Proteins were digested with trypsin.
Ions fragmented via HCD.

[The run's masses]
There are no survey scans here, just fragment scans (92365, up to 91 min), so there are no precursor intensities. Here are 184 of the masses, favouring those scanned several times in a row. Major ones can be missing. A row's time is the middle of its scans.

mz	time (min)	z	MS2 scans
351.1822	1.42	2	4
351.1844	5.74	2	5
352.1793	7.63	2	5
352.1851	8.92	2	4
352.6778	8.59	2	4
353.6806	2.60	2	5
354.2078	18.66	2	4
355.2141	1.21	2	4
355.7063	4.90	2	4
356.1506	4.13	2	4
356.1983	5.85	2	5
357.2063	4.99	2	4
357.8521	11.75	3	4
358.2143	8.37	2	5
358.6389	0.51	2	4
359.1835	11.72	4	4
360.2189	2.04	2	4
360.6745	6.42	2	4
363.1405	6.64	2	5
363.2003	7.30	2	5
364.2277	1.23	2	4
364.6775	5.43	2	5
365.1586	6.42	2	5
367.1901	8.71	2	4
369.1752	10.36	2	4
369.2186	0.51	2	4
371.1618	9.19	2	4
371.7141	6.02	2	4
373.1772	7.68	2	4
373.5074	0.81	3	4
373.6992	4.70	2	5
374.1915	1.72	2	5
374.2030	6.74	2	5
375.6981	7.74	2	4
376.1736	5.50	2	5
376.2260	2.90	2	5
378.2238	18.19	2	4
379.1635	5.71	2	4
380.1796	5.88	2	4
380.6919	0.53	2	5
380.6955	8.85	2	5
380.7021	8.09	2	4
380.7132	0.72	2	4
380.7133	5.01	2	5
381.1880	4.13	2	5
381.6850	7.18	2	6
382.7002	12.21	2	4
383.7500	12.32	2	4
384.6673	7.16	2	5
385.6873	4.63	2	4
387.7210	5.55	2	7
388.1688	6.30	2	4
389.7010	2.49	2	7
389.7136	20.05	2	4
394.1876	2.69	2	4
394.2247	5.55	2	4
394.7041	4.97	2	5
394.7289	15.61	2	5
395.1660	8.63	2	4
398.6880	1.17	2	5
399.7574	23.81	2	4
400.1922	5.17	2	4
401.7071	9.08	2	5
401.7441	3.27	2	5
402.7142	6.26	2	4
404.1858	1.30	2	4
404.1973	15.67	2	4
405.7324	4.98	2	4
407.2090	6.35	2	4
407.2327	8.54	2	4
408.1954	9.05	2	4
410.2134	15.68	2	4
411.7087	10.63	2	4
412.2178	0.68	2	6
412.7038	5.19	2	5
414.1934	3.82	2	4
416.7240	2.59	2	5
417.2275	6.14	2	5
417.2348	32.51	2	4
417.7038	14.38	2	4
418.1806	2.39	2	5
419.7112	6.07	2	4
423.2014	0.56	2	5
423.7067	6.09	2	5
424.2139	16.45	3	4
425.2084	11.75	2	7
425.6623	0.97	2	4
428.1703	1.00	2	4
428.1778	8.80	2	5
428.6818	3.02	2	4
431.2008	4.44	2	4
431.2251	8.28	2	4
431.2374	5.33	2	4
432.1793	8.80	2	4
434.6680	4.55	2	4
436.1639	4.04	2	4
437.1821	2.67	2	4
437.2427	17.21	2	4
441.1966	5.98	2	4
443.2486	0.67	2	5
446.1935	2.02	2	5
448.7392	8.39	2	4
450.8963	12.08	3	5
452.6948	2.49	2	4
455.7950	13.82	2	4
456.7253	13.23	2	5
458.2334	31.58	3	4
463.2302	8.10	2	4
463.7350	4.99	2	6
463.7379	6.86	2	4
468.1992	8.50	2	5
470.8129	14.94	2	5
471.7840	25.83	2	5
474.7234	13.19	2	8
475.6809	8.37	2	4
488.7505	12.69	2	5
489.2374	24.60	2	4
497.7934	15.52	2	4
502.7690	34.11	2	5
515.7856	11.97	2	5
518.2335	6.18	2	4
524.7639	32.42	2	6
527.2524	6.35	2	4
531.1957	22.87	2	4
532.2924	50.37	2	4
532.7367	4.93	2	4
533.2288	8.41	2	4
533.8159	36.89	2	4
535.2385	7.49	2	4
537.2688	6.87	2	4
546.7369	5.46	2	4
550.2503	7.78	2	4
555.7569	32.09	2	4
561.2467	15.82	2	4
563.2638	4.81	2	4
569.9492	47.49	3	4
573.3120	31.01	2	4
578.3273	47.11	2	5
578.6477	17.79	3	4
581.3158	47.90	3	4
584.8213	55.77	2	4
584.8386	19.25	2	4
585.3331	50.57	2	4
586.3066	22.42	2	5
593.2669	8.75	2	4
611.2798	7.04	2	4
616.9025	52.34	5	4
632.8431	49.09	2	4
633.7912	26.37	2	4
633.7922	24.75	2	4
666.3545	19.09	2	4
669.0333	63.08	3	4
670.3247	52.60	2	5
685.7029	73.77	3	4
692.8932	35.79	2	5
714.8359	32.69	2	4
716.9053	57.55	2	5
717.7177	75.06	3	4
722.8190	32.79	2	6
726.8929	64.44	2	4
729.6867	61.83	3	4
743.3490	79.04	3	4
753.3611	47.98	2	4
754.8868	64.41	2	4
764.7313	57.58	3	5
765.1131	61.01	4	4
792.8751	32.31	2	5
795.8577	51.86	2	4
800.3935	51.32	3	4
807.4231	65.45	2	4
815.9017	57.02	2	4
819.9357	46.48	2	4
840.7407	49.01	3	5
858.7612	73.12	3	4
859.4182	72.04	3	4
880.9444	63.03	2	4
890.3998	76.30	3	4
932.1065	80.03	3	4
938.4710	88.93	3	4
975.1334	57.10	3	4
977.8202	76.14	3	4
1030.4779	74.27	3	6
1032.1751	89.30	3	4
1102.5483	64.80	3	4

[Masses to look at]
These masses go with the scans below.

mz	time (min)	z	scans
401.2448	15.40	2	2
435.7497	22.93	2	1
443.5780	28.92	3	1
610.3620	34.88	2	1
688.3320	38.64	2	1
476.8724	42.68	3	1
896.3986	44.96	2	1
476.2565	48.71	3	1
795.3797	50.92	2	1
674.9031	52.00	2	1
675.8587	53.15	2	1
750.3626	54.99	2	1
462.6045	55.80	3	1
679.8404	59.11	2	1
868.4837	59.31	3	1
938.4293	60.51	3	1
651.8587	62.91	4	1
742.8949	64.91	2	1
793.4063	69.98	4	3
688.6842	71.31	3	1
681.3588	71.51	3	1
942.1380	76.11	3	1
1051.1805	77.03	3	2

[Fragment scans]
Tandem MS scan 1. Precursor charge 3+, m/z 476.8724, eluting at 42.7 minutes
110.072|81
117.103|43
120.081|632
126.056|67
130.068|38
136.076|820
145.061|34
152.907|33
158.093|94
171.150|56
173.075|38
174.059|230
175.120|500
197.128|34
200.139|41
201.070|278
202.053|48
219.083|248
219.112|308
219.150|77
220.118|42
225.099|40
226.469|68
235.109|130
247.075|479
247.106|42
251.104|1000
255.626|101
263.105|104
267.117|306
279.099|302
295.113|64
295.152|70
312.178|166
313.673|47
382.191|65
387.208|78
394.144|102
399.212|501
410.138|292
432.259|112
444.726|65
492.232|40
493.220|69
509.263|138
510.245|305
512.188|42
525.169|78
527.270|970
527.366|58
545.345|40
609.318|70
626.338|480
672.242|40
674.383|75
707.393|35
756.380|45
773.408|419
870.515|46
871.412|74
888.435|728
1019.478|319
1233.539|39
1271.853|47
Annotated peaks: 110.072 imm(H) | 120.081 imm(F) | 136.076 imm(Y) | 158.093 y1-NH3 | 175.120 y1 | 219.083 a2 | 225.099 SH internal | 235.109 DF-CO internal | 247.075 b2 | 251.104 DY-CO internal | 255.626 y4-NH3²⁺ | 263.105 DF internal | 267.117 YM-CO internal | 279.099 DY internal | 295.113 YM internal | 295.152 y2-NH3 | 312.178 y2 | 313.673 y5²⁺ | 387.208 y6²⁺ | 394.144 MDF internal | 399.212 y3 | 410.138 b3 | 444.726 y7²⁺ | 509.263 y4-H2O | 510.245 y8²⁺ | 525.169 DYMD internal | 527.270 y4 | 609.318 y5-NH3 | 626.338 y5 | 756.380 y6-NH3 | 773.408 y6 | 871.412 y7-NH3 | 888.435 y7 | 1019.478 y8
Interpretation: MDYMDFVQSHR
Probability correct: 99%

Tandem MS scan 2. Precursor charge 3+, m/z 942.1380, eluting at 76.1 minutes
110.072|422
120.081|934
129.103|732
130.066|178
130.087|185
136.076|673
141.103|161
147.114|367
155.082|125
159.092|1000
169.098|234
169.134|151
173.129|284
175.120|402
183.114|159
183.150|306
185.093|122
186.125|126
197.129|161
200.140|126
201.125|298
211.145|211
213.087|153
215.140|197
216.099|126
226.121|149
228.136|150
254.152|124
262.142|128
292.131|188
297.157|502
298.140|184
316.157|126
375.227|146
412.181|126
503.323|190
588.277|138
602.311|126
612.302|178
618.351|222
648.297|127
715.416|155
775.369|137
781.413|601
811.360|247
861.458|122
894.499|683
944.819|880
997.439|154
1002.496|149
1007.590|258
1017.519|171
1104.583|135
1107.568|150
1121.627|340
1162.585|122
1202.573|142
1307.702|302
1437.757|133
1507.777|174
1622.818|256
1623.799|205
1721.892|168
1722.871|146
Annotated peaks: 129.103 y1-H2O | 130.087 y1-NH3 | 136.076 imm(Y) | 141.103 PA-CO internal | 147.114 y1 | 159.092 imm(W) | 169.098 PA internal | 173.129 a2 | 183.114 b2-H2O | 185.093 DP-CO internal | 200.140 NI-CO internal | 201.125 b2 | 213.087 DP internal | 216.099 QS internal | 228.136 NI internal | 262.142 y2 | 292.131 QY internal | 297.157 PAQ internal | 298.140 b3-H2O | 375.227 y3 | 503.323 y4 | 612.302 b6 | 618.351 y5 | 775.369 b7 | 781.413 y6 | 894.499 y7 | 1007.590 y8 | 1121.627 y9 | 1162.585 y19-NH3²⁺ | 1307.702 y10 | 1507.777 y12 | 1622.818 y13 | 1721.892 y14
Interpretation: LSDPAQYQSIVDAEWNIIYDKLDK
Probability correct: 99%

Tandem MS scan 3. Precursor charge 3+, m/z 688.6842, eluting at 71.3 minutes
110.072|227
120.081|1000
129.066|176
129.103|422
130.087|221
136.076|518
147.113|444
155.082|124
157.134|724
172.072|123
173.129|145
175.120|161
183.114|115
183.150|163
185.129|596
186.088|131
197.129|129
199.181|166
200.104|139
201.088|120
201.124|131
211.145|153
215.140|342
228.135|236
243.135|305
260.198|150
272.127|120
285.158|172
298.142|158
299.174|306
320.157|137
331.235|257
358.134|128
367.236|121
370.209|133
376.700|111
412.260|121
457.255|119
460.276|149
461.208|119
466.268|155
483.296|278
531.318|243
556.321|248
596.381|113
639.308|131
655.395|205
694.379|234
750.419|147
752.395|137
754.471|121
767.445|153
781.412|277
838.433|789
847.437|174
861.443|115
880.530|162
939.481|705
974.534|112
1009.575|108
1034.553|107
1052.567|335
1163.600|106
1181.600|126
Annotated peaks: 129.066 b2 | 175.120 y1 | 457.255 y4 | 556.321 y5 | 655.395 y6 | 752.395 y14-H2O²⁺ | 754.471 y7 | 838.433 y16-H2O²⁺ | 847.437 y16²⁺
Interpretation: AGELTAAELDSVMVVVANPR, carrying a sodium ion in place of a proton (+21.982 Da) at an undetermined site
Probability correct: 40%
Other candidates: LSTSPSPTPAASEGSYLSALK 5%

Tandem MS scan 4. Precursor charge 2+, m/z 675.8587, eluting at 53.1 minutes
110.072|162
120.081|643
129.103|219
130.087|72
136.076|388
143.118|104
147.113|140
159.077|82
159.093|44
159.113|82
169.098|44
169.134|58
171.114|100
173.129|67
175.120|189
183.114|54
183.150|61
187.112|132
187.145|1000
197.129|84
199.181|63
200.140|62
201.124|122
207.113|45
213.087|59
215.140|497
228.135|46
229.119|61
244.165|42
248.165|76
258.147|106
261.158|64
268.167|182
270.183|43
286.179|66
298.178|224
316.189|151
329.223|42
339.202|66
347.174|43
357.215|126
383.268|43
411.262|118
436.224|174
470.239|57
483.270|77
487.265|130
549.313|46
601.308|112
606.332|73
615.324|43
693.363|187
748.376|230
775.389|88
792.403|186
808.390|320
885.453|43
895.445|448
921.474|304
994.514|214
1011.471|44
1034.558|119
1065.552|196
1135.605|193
Annotated peaks: 120.081 imm(F) | 159.113 a2 | 169.098 b2-H2O | 175.120 y1 | 258.147 SVA internal | 268.167 b3-H2O | 270.183 VAV internal | 286.179 b3 | 339.202 b4-H2O | 357.215 b4 | 470.239 y4-NH3 | 487.265 y4 | 601.308 y5 | 748.376 y6 | 895.445 y7 | 994.514 y8 | 1065.552 y9
Interpretation: VSVAVFFNPSQR
Probability correct: 99%

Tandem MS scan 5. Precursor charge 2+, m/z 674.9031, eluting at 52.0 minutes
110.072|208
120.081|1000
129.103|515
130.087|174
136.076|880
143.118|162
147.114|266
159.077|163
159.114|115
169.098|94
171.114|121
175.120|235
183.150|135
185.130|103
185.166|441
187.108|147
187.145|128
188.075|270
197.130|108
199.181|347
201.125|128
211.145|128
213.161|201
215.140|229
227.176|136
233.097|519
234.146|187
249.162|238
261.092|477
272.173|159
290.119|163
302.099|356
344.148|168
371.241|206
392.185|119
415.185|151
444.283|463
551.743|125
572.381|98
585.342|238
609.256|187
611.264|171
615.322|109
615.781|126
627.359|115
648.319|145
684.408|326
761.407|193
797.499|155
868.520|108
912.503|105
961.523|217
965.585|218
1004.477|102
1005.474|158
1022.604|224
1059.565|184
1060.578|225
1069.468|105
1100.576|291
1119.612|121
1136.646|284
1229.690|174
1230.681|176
Annotated peaks: 175.120 y1 | 185.166 a2 | 213.161 b2 | 272.173 y2 | 371.241 y3 | 585.342 y5 | 684.408 y6 | 797.499 y7 | 965.585 y9 | 1022.604 y10 | 1119.612 y11-NH3 | 1136.646 y11
Interpretation: VLNGPALVVDVPR
Probability correct: 99%

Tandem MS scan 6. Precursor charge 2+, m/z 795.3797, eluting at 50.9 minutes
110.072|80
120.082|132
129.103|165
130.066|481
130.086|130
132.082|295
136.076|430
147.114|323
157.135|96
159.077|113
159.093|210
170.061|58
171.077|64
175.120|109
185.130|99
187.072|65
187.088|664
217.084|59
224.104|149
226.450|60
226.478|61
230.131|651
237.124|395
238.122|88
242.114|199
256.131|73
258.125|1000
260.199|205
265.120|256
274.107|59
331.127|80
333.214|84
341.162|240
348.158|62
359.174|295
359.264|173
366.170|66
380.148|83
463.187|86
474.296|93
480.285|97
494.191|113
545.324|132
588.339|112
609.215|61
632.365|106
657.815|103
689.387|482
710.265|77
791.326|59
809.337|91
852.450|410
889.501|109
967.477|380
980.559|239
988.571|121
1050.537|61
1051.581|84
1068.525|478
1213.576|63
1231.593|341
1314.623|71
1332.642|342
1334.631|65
Annotated peaks: 129.103 y1-H2O | 130.086 y1-NH3 | 136.076 imm(Y) | 147.114 y1 | 159.077 SA internal | 159.093 imm(W) | 187.072 AD internal | 217.084 TD internal | 230.131 a2 | 237.124 TY-CO internal | 258.125 b2 | 260.199 y2 | 265.120 TY internal | 274.107 SAD internal | 331.127 GSAD internal | 341.162 b3-H2O | 348.158 TYT-H2O internal | 359.174 b3 | 359.264 y3 | 366.170 TYT internal | 380.148 YTD internal | 474.296 y4 | 632.365 y6 | 657.815 y12-H2O²⁺ | 689.387 y7 | 852.450 y8 | 967.477 y9 | 1068.525 y10 | 1213.576 y11-H2O | 1231.593 y11 | 1314.623 y12-H2O | 1332.642 y12
Interpretation: AWTYTDYGSADVLK
Probability correct: 99%

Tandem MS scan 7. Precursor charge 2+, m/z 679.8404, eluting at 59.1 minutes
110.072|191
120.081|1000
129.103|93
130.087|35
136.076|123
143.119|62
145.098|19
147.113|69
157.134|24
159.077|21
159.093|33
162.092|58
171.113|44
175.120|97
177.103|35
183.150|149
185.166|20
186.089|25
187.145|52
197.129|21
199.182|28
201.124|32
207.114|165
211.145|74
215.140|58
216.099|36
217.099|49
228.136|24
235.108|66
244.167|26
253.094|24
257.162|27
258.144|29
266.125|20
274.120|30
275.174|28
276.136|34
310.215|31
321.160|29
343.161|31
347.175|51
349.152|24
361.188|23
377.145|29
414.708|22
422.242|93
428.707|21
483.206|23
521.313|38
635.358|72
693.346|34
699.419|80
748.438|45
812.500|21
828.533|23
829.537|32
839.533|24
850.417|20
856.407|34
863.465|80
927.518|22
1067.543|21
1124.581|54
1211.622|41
Annotated peaks: 120.081 imm(F) | 129.103 y1-H2O | 130.087 y1-NH3 | 147.113 y1 | 207.114 a2 | 217.099 b2-H2O | 228.136 IN internal | 235.108 b2 | 257.162 y2-H2O | 258.144 y2-NH3 | 274.120 b3-H2O | 275.174 y2 | 276.136 FQ internal | 321.160 a4 | 343.161 DIN internal | 349.152 b4 | 361.188 NVF internal | 377.145 GGFD internal | 422.242 y3 | 521.313 y4 | 635.358 y5 | 748.438 y6 | 863.465 y7 | 1067.543 y9 | 1124.581 y10 | 1211.622 y11
Interpretation: FSGGFDINVFQK
Probability correct: 99%

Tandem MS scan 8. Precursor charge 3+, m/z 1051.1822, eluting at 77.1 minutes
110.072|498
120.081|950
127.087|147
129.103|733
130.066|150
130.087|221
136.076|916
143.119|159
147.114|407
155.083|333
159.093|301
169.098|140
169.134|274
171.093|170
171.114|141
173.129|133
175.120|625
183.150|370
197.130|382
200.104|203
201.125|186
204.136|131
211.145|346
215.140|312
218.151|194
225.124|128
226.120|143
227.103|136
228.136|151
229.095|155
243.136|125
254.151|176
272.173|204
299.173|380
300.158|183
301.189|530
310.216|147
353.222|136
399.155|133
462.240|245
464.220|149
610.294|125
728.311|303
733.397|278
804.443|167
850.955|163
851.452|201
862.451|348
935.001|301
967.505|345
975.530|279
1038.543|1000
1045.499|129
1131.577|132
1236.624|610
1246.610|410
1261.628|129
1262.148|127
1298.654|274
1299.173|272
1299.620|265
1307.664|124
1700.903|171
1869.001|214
Annotated peaks: none
Interpretation: no peptide assigned

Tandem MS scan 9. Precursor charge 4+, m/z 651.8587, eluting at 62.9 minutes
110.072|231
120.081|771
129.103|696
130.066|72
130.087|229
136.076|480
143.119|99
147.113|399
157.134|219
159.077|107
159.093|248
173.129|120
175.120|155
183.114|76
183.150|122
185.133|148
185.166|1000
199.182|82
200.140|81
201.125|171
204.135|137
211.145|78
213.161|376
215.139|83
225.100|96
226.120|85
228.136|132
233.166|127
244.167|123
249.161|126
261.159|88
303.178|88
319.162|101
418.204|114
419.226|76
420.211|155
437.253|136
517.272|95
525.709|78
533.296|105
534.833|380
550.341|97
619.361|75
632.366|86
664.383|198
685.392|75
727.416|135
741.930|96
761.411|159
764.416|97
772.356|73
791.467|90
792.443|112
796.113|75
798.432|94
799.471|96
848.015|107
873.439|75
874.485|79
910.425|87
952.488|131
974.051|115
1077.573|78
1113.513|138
Annotated peaks: 110.072 imm(H) | 129.103 y1-H2O | 130.087 y1-NH3 | 147.113 y1 | 159.093 imm(W) | 185.166 a2 | 213.161 b2 | 261.159 y2 | 419.226 y4 | 534.833 y10²⁺ | 685.392 y12²⁺ | 741.930 y13²⁺ | 764.416 y21³⁺ | 791.467 y14²⁺ | 799.471 y8 | 848.015 y15²⁺ | 910.425 b9 | 974.051 y17²⁺
Interpretation: LVTGGTEN[+0.9840]HLVLWDLRPLGLTGNK
Probability correct: 95%

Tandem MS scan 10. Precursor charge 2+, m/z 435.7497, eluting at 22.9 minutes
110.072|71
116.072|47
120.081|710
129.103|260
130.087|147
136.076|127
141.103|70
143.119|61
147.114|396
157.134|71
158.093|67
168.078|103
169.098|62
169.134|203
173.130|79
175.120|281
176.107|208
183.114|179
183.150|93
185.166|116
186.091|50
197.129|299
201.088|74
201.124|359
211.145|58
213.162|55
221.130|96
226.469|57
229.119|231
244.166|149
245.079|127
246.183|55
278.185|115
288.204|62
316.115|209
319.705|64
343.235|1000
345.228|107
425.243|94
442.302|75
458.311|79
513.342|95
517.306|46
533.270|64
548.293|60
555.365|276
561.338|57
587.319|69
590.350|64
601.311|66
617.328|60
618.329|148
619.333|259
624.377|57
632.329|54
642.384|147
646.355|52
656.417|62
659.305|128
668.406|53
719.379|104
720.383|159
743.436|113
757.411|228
Annotated peaks: 129.103 y1-H2O | 130.087 y1-NH3 | 147.114 y1 | 201.124 a2 | 229.119 b2 | 246.183 y2 | 316.115 DEA internal | 343.235 y3 | 442.302 y4 | 513.342 y5 | 624.377 y6-H2O | 642.384 y6 | 757.411 y7
Interpretation: LDEAVPVK
Probability correct: 99%

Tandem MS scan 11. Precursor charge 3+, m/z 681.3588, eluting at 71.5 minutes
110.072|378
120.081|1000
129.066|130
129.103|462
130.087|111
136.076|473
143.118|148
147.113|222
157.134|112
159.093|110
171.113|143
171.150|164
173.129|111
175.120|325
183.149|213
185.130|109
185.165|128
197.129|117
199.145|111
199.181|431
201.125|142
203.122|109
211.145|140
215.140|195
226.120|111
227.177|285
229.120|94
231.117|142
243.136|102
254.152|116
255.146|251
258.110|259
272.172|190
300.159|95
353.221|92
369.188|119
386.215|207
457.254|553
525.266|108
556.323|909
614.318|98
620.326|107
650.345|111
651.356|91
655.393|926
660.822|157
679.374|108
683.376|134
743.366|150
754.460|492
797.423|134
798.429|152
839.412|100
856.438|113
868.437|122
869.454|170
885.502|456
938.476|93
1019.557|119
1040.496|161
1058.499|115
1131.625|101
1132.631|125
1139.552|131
Annotated peaks: 129.066 b2 | 143.118 VA-CO internal | 171.113 VA internal | 171.150 VV-CO internal | 175.120 y1 | 197.129 LT-H2O internal | 199.145 VV internal | 201.125 LD-CO internal | 203.122 VM-CO internal | 215.140 LT internal | 229.120 LD internal | 231.117 VM internal | 243.136 EL internal | 255.146 y2-NH3 | 258.110 b3 | 272.172 y2 | 300.159 GEL internal | 369.188 y3-NH3 | 386.215 y3 | 457.254 y4 | 525.266 b6-H2O | 556.323 y5 | 614.318 b7 | 655.393 y6 | 743.366 b8 | 754.460 y7 | 856.438 b9 | 885.502 y8 | 1040.496 b11-H2O | 1058.499 b11 | 1139.552 b12-H2O
Interpretation: AGELTAAELDSVMVVVANPR
Probability correct: 99%

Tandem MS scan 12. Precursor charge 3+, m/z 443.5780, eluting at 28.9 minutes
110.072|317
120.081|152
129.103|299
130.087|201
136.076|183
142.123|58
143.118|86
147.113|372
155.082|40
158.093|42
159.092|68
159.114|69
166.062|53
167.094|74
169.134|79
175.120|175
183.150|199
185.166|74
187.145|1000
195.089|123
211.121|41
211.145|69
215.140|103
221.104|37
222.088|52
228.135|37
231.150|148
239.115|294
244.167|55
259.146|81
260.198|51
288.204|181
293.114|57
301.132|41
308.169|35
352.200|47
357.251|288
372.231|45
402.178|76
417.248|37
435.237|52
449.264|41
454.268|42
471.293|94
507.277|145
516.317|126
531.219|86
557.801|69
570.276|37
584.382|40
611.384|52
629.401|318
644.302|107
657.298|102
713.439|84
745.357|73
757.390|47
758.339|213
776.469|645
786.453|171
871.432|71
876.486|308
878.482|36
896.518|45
Annotated peaks: 110.072 imm(H) | 129.103 y1-H2O | 130.087 y1-NH3 | 136.076 imm(Y) | 147.113 y1 | 187.145 a2 | 215.140 b2 | 260.198 y2 | 352.200 LTH internal | 357.251 y3 | 402.178 THY internal | 435.237 b4-H2O | 454.268 y4-NH3 | 471.293 y4 | 507.277 y8²⁺ | 531.219 THYE internal | 557.801 y9²⁺ | 584.382 y5 | 745.357 b6 | 876.486 y7
Interpretation: TLTHYELNPIK
Probability correct: 50%
Other candidates: TLTHYELNPLK 50%

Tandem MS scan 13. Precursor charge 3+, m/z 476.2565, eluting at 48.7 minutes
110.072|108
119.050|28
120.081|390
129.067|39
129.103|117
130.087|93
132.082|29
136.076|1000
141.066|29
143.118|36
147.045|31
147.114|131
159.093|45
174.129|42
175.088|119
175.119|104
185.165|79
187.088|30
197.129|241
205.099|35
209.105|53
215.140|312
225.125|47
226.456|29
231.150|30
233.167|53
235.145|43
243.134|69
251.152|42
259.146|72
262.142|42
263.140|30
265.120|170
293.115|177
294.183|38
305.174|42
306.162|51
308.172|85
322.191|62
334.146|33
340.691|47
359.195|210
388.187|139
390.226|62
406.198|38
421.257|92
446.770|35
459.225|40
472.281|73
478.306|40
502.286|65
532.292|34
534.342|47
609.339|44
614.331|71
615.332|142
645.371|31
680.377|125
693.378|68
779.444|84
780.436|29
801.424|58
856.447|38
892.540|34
Annotated peaks: 110.072 imm(H) | 129.103 y1-H2O | 130.087 y1-NH3 | 136.076 imm(Y) | 147.114 y1 | 209.105 AH internal | 215.140 a2 | 225.125 b2-H2O | 243.134 b2 | 251.152 HL internal | 262.142 y2 | 265.120 YE-CO internal | 293.115 YE internal | 305.174 y5²⁺ | 308.172 VAH internal | 322.191 AHL internal | 340.691 y6²⁺ | 359.195 y3 | 388.187 b3-H2O | 390.226 y7²⁺ | 406.198 b3 | 421.257 LVAH internal | 446.770 y8²⁺ | 472.281 y4 | 502.286 y9-H2O²⁺ | 609.339 y5 | 680.377 y6 | 779.444 y7 | 892.540 y8
Interpretation: ELYELVAHLPDK
Probability correct: 99%

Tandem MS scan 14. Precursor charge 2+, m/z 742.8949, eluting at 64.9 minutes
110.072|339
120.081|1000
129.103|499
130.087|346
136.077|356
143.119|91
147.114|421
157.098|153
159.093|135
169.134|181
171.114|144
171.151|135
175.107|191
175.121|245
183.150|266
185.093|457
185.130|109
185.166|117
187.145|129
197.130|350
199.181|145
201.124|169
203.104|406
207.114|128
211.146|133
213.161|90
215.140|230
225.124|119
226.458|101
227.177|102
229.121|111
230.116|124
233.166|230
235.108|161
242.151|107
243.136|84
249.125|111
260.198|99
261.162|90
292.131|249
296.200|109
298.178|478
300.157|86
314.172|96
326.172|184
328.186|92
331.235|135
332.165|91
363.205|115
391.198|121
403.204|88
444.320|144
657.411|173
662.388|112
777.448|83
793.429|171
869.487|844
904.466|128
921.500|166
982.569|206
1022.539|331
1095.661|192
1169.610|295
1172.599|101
Annotated peaks: 120.081 imm(F) | 129.103 y1-H2O | 130.087 y1-NH3 | 147.114 y1 | 175.107 a2 | 185.093 b2-H2O | 203.104 b2 | 260.198 y2 | 298.178 b3-H2O | 331.235 y3 | 332.165 SML internal | 403.204 SMLA internal | 444.320 y4 | 662.388 y6 | 793.429 y7 | 904.466 y8-NH3 | 921.500 y8 | 1022.539 y9 | 1169.610 y10
Interpretation: TTIFTQMSMLAIK
Probability correct: 99%
Probable co-eluting peptide: SFGVLIPDQGIALR, charge 2, m/z 743.43; its peaks: 175.121 y1 | 235.108 b2 | 292.131 b3 | 391.198 b4 | 657.411 y6 | 869.487 y8 | 982.569 y9 | 1095.661 y10

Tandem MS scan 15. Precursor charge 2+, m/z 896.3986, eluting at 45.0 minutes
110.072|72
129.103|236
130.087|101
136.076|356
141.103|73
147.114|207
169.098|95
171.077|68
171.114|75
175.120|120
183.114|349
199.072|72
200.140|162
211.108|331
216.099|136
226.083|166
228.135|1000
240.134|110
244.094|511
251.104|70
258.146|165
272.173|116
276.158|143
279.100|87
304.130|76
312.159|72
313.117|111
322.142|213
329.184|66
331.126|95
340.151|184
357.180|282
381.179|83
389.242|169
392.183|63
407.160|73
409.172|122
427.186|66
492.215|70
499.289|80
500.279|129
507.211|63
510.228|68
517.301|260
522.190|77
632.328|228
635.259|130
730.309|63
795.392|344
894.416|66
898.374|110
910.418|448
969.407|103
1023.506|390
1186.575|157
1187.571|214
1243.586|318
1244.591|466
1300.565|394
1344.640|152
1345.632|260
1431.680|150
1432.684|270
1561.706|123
Annotated peaks: 136.076 imm(Y) | 171.114 b2 | 175.120 y1 | 240.134 b3-H2O | 258.146 b3 | 898.374 y7 | 969.407 y8 | 1300.565 y11
Interpretation: VASYAPAYAMNDEFSR
Probability correct: 90%

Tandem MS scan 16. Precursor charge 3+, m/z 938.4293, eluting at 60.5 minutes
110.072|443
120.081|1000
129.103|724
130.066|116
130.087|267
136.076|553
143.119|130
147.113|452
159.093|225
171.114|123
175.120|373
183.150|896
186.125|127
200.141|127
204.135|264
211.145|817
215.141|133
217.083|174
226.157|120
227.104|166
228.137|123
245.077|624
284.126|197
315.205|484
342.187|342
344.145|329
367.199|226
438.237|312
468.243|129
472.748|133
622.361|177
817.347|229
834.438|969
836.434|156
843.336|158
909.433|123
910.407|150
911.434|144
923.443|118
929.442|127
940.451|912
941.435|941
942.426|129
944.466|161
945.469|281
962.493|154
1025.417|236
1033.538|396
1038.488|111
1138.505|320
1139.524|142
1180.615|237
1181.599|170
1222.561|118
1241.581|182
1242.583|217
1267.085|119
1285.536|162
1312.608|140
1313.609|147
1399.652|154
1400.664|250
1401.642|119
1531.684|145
Annotated peaks: 110.072 imm(H) | 120.081 imm(F) | 129.103 y1-H2O | 130.087 y1-NH3 | 136.076 imm(Y) | 147.113 y1 | 186.125 y2-H2O | 204.135 y2 | 217.083 a2 | 245.077 b2 | 284.126 PDA internal | 344.145 b3 | 367.199 y3 | 438.237 y4 | 468.243 PDALA internal | 472.748 y9-H2O²⁺ | 622.361 y6 | 817.347 b14²⁺ | 834.438 y8 | 945.469 y9-NH3 | 962.493 y9 | 1025.417 b9 | 1033.538 y10 | 1138.505 b10 | 1180.615 y11 | 1285.536 b11
Interpretation: DEVVSNHDELM[+15.9949]SNFFAQPDALAYGK
Probability correct: 99%

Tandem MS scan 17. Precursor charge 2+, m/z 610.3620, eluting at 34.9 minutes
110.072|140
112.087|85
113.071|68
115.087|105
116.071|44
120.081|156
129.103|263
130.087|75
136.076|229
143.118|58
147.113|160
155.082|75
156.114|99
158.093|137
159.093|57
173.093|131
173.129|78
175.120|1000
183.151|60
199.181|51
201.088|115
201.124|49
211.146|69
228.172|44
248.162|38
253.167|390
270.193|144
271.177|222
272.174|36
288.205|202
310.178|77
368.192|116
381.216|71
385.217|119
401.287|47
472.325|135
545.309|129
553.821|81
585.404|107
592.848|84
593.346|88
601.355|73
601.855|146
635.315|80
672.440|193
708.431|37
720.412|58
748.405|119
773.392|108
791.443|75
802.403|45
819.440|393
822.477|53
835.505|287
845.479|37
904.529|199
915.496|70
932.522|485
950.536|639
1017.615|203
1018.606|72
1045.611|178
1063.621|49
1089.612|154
Annotated peaks: 112.087 imm(R-NH3) | 136.076 imm(Y) | 158.093 y1-NH3 | 173.129 SI-CO internal | 175.120 y1 | 201.124 SI internal | 253.167 b2-NH3 | 270.193 b2 | 271.177 y2-NH3 | 288.205 y2 | 368.192 b3-NH3 | 385.217 b3 | 401.287 y3 | 472.325 y4 | 545.309 y9-NH3²⁺ | 553.821 y9²⁺ | 585.404 y5 | 601.355 parent-H2O²⁺ | 601.855 parent-NH3²⁺ | 635.315 b5 | 672.440 y6 | 748.405 b6 | 791.443 a7 | 802.403 b7-NH3 | 819.440 b7 | 835.505 y7 | 904.529 a8 | 915.496 b8-NH3 | 932.522 b8 | 950.536 y8 | 1017.615 a9 | 1045.611 b9 | 1089.612 y9-NH3
Interpretation: LRDYSIAIIR
Probability correct: 99%

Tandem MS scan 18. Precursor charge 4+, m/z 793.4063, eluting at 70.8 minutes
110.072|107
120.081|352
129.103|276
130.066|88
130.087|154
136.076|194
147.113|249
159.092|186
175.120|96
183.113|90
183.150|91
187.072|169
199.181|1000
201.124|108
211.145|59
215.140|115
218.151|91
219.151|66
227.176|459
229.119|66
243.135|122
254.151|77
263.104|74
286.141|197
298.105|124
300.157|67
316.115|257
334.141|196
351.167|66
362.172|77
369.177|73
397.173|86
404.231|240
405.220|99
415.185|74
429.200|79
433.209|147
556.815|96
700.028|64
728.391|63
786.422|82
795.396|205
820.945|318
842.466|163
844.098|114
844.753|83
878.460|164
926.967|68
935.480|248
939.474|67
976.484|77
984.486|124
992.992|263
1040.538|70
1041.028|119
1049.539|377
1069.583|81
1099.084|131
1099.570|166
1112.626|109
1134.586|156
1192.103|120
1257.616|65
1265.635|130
Annotated peaks: 120.081 imm(F) | 129.103 y1-H2O | 130.087 y1-NH3 | 147.113 y1 | 159.092 imm(W) | 187.072 EG internal | 199.181 a2 | 201.124 y2-NH3 | 215.140 LE-CO internal | 218.151 y2 | 227.176 b2 | 229.119 EV internal | 243.135 LE internal | 263.104 FD internal | 286.141 GEV internal | 298.105 EGE-H2O internal | 300.157 LEG internal | 316.115 EGE internal | 334.141 FDA internal | 362.172 VFD internal | 404.231 y3 | 415.185 EGEV internal | 429.200 LEGE internal | 433.209 GEVF internal | 556.815 y10²⁺ | 700.028 y19³⁺ | 728.391 y13²⁺ | 786.422 y7 | 820.945 y15²⁺ | 844.098 y23³⁺ | 878.460 y16²⁺ | 926.967 y17-NH3²⁺ | 935.480 y17²⁺ | 984.486 y18-NH3²⁺ | 992.992 y18²⁺ | 1040.538 y19-H2O²⁺ | 1041.028 y19-NH3²⁺ | 1049.539 y19²⁺ | 1099.084 y20²⁺ | 1112.626 y10 | 1134.586 y21²⁺ | 1192.103 y22²⁺ | 1265.635 y23²⁺
Interpretation: ILEGEVFDAVLDNN[+0.9840]GKDLDAVRPVADWAK
Probability correct: 98%

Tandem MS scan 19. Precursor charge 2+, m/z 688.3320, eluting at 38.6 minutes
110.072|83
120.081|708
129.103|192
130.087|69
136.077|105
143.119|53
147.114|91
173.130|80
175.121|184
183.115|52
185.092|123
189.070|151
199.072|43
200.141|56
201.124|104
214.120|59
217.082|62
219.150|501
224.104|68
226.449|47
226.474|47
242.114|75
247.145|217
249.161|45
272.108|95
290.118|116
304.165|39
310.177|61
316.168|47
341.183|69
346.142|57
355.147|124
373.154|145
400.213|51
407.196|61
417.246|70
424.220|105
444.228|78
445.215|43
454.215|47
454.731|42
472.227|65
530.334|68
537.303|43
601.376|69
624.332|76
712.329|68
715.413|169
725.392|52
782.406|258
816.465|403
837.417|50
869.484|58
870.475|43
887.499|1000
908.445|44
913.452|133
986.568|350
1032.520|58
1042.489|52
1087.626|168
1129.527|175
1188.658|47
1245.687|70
Annotated peaks: 120.081 imm(F) | 129.103 y1-H2O | 130.087 y1-NH3 | 136.077 imm(Y) | 147.114 y1 | 219.150 a2 | 247.145 b2 | 310.177 y2 | 316.168 b3-H2O | 407.196 y3-NH3 | 424.220 y3 | 445.215 b4-H2O | 537.303 y4 | 624.332 y5 | 725.392 y6 | 782.406 y7 | 913.452 y8 | 1042.489 y9 | 1129.527 y10
Interpretation: VFSEMGTSLNYK
Probability correct: 99%
Probable co-eluting peptide: MGTTVATNALLER, charge 2, m/z 688.86; its peaks: 175.121 y1 | 189.070 b2 | 290.118 b3 | 304.165 y2 | 417.246 y3 | 530.334 y4 | 715.413 y6 | 816.465 y7 | 887.499 y8 | 986.568 y9 | 1188.658 y11 | 1245.687 y12

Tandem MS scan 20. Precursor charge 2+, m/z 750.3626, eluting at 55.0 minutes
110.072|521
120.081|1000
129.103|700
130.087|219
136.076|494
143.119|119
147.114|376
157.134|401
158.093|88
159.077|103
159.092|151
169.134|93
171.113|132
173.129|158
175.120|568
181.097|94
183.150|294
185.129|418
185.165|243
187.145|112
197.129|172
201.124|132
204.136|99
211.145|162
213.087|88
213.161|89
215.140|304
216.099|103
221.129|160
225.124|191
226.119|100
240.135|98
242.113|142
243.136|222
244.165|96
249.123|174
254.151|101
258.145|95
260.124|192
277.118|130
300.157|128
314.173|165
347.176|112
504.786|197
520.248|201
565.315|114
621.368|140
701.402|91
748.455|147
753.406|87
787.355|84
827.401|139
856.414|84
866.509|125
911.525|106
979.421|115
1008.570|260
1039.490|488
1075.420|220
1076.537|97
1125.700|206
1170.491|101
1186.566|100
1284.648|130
Annotated peaks: 120.081 imm(F) | 157.134 a2 | 158.093 y1-NH3 | 175.120 y1 | 185.129 b2 | 314.173 b3 | 520.248 y8²⁺ | 565.315 y4 | 1039.490 y8 | 1186.566 y9
Interpretation: ALEFPDFDKFDR
Probability correct: 99%

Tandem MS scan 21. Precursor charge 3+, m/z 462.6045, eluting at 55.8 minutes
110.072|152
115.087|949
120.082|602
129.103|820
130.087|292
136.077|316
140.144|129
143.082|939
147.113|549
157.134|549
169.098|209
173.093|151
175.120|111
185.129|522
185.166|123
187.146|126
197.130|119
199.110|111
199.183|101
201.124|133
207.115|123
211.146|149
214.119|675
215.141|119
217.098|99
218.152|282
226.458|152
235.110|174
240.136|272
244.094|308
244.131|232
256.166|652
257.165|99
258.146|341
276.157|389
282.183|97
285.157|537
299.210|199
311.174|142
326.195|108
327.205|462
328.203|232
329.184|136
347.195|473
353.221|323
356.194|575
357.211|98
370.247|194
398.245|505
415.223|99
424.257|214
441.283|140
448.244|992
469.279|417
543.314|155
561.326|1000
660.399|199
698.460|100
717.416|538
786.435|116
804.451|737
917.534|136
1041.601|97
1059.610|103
Annotated peaks: 115.087 a2 | 129.103 y1-H2O | 130.087 y1-NH3 | 143.082 b2 | 147.113 y1 | 157.134 AI-CO internal | 173.093 TA internal | 185.129 AI internal | 187.146 LT-CO internal | 197.130 LT-H2O internal | 201.124 LS internal | 214.119 b3 | 215.141 LT internal | 244.131 SGV internal | 256.166 AAI internal | 258.146 y2-H2O | 276.157 y2 | 299.210 a4 | 327.205 b4 | 329.184 y3-H2O | 347.195 y3 | 370.247 a5 | 398.245 b5 | 415.223 LTAE internal | 441.283 a6 | 448.244 y4 | 469.279 b6 | 543.314 y5-H2O | 561.326 y5 | 660.399 y6 | 717.416 y7 | 786.435 y8-H2O | 804.451 y8 | 917.534 y9 | 1041.601 y11-H2O | 1059.610 y11
Interpretation: AAAIAALSGVLTAEK
Probability correct: 99%

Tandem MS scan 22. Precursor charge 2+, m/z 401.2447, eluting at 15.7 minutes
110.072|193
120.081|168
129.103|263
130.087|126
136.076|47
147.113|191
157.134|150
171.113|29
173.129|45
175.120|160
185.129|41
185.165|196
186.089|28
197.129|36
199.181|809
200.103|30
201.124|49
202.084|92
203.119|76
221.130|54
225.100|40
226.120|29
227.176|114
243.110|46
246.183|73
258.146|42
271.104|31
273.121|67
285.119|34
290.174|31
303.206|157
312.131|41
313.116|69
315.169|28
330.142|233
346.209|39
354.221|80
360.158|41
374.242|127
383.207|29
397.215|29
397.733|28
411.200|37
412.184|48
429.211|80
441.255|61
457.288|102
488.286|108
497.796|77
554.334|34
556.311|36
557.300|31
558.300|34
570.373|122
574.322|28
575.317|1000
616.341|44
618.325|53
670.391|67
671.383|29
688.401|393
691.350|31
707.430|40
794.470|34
Annotated peaks: 129.103 y1-H2O | 130.087 y1-NH3 | 147.113 y1 | 173.129 LS-CO internal | 186.089 NA internal | 199.181 a2 | 201.124 LS internal | 202.084 SN internal | 227.176 b2 | 243.110 NAG internal | 246.183 y2 | 273.121 SNA internal | 303.206 y3 | 315.169 LSN internal | 330.142 SNAG internal | 374.242 y4 | 488.286 y5 | 556.311 b6 | 557.300 y6-H2O | 575.317 y6 | 670.391 y7-H2O | 671.383 y7-NH3 | 688.401 y7
Interpretation: LLSNAGVK
Probability correct: 99%

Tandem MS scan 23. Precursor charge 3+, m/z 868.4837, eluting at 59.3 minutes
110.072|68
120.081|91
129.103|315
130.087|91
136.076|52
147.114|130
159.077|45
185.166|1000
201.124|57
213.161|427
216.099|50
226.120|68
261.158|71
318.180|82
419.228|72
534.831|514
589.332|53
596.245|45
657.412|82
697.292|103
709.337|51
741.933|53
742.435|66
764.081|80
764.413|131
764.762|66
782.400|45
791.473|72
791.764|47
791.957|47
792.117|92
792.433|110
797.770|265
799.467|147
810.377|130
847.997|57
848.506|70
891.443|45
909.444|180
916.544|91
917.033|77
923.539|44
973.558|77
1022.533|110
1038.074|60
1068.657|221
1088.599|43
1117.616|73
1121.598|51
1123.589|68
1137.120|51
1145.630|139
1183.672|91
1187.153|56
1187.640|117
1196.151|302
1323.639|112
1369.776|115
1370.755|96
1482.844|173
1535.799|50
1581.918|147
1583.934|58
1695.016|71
Against scan 9, this peptide measures about 0.98 Da lighter. Recurring here: that scan's y1, y2, y4, y8, y10²⁺, y13²⁺, y14²⁺ and y15²⁺. Moved by the same mass, divided by the ion's charge: that scan's b9 to 909.444, y17²⁺ to 973.558, y21³⁺ to 764.081.
Annotated peaks: 110.072 imm(H) | 129.103 y1-H2O | 130.087 y1-NH3 | 147.114 y1 | 159.077 TG internal | 185.166 a2 | 201.124 VT internal | 213.161 b2 | 216.099 TGG internal | 261.158 y2 | 318.180 y3 | 419.228 y4 | 534.831 y10²⁺ | 589.332 y6 | 741.933 y13²⁺ | 742.435 y13²⁺+i | 764.081 y21³⁺ | 764.413 y21³⁺+i | 791.473 y14²⁺ | 797.770 y22³⁺ | 799.467 y8 | 847.997 y15²⁺ | 891.443 b9-H2O | 909.444 b9 | 916.544 y16²⁺ | 973.558 y17²⁺ | 1022.533 b10 | 1038.074 y18²⁺ | 1068.657 y10 | 1088.599 y19²⁺ | 1121.598 b11 | 1137.120 y21-NH3²⁺ | 1145.630 y21²⁺ | 1183.672 y11 | 1187.153 y22-H2O²⁺ | 1187.640 y22-NH3²⁺ | 1196.151 y22²⁺ | 1369.776 y12 | 1482.844 y13 | 1535.799 b14 | 1581.918 y14 | 1695.016 y15
Interpretation: LVTGGTENHLVLWDLRPLGLTGNK
Probability correct: 99%

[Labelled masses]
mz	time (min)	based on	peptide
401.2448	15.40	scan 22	LLSNAGVK
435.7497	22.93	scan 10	LDEAVPVK
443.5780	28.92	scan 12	TLTHYELNPIK (I or L uncertain)
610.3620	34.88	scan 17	LRDYSIAIIR
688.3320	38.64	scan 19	VFSEMGTSLNYK
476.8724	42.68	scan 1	MDYMDFVQSHR
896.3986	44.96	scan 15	VASYAPAYAMNDEFSR
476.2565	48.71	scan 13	ELYELVAHLPDK
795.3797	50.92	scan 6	AWTYTDYGSADVLK
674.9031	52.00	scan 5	VLNGPALVVDVPR
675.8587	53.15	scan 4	VSVAVFFNPSQR
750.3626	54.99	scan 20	ALEFPDFDKFDR
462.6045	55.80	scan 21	AAAIAALSGVLTAEK
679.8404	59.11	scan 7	FSGGFDINVFQK
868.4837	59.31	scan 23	LVTGGTENHLVLWDLRPLGLTGNK
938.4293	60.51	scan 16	DEVVSNHDELM[+15.9949]SNFFAQPDALAYGK
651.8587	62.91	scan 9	LVTGGTEN[+0.9840]HLVLWDLRPLGLTGNK
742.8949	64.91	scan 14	TTIFTQMSMLAIK
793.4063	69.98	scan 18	ILEGEVFDAVLDNN[+0.9840]GKDLDAVRPVADWAK
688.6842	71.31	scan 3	AGELTAAELDSVMVVVANPR with a sodium ion in place of a proton (+21.982 Da); the site is not settled (only a guess)
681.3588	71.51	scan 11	AGELTAAELDSVMVVVANPR
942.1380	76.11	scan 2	LSDPAQYQSIVDAEWNIIYDKLDK
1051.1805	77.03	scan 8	unknown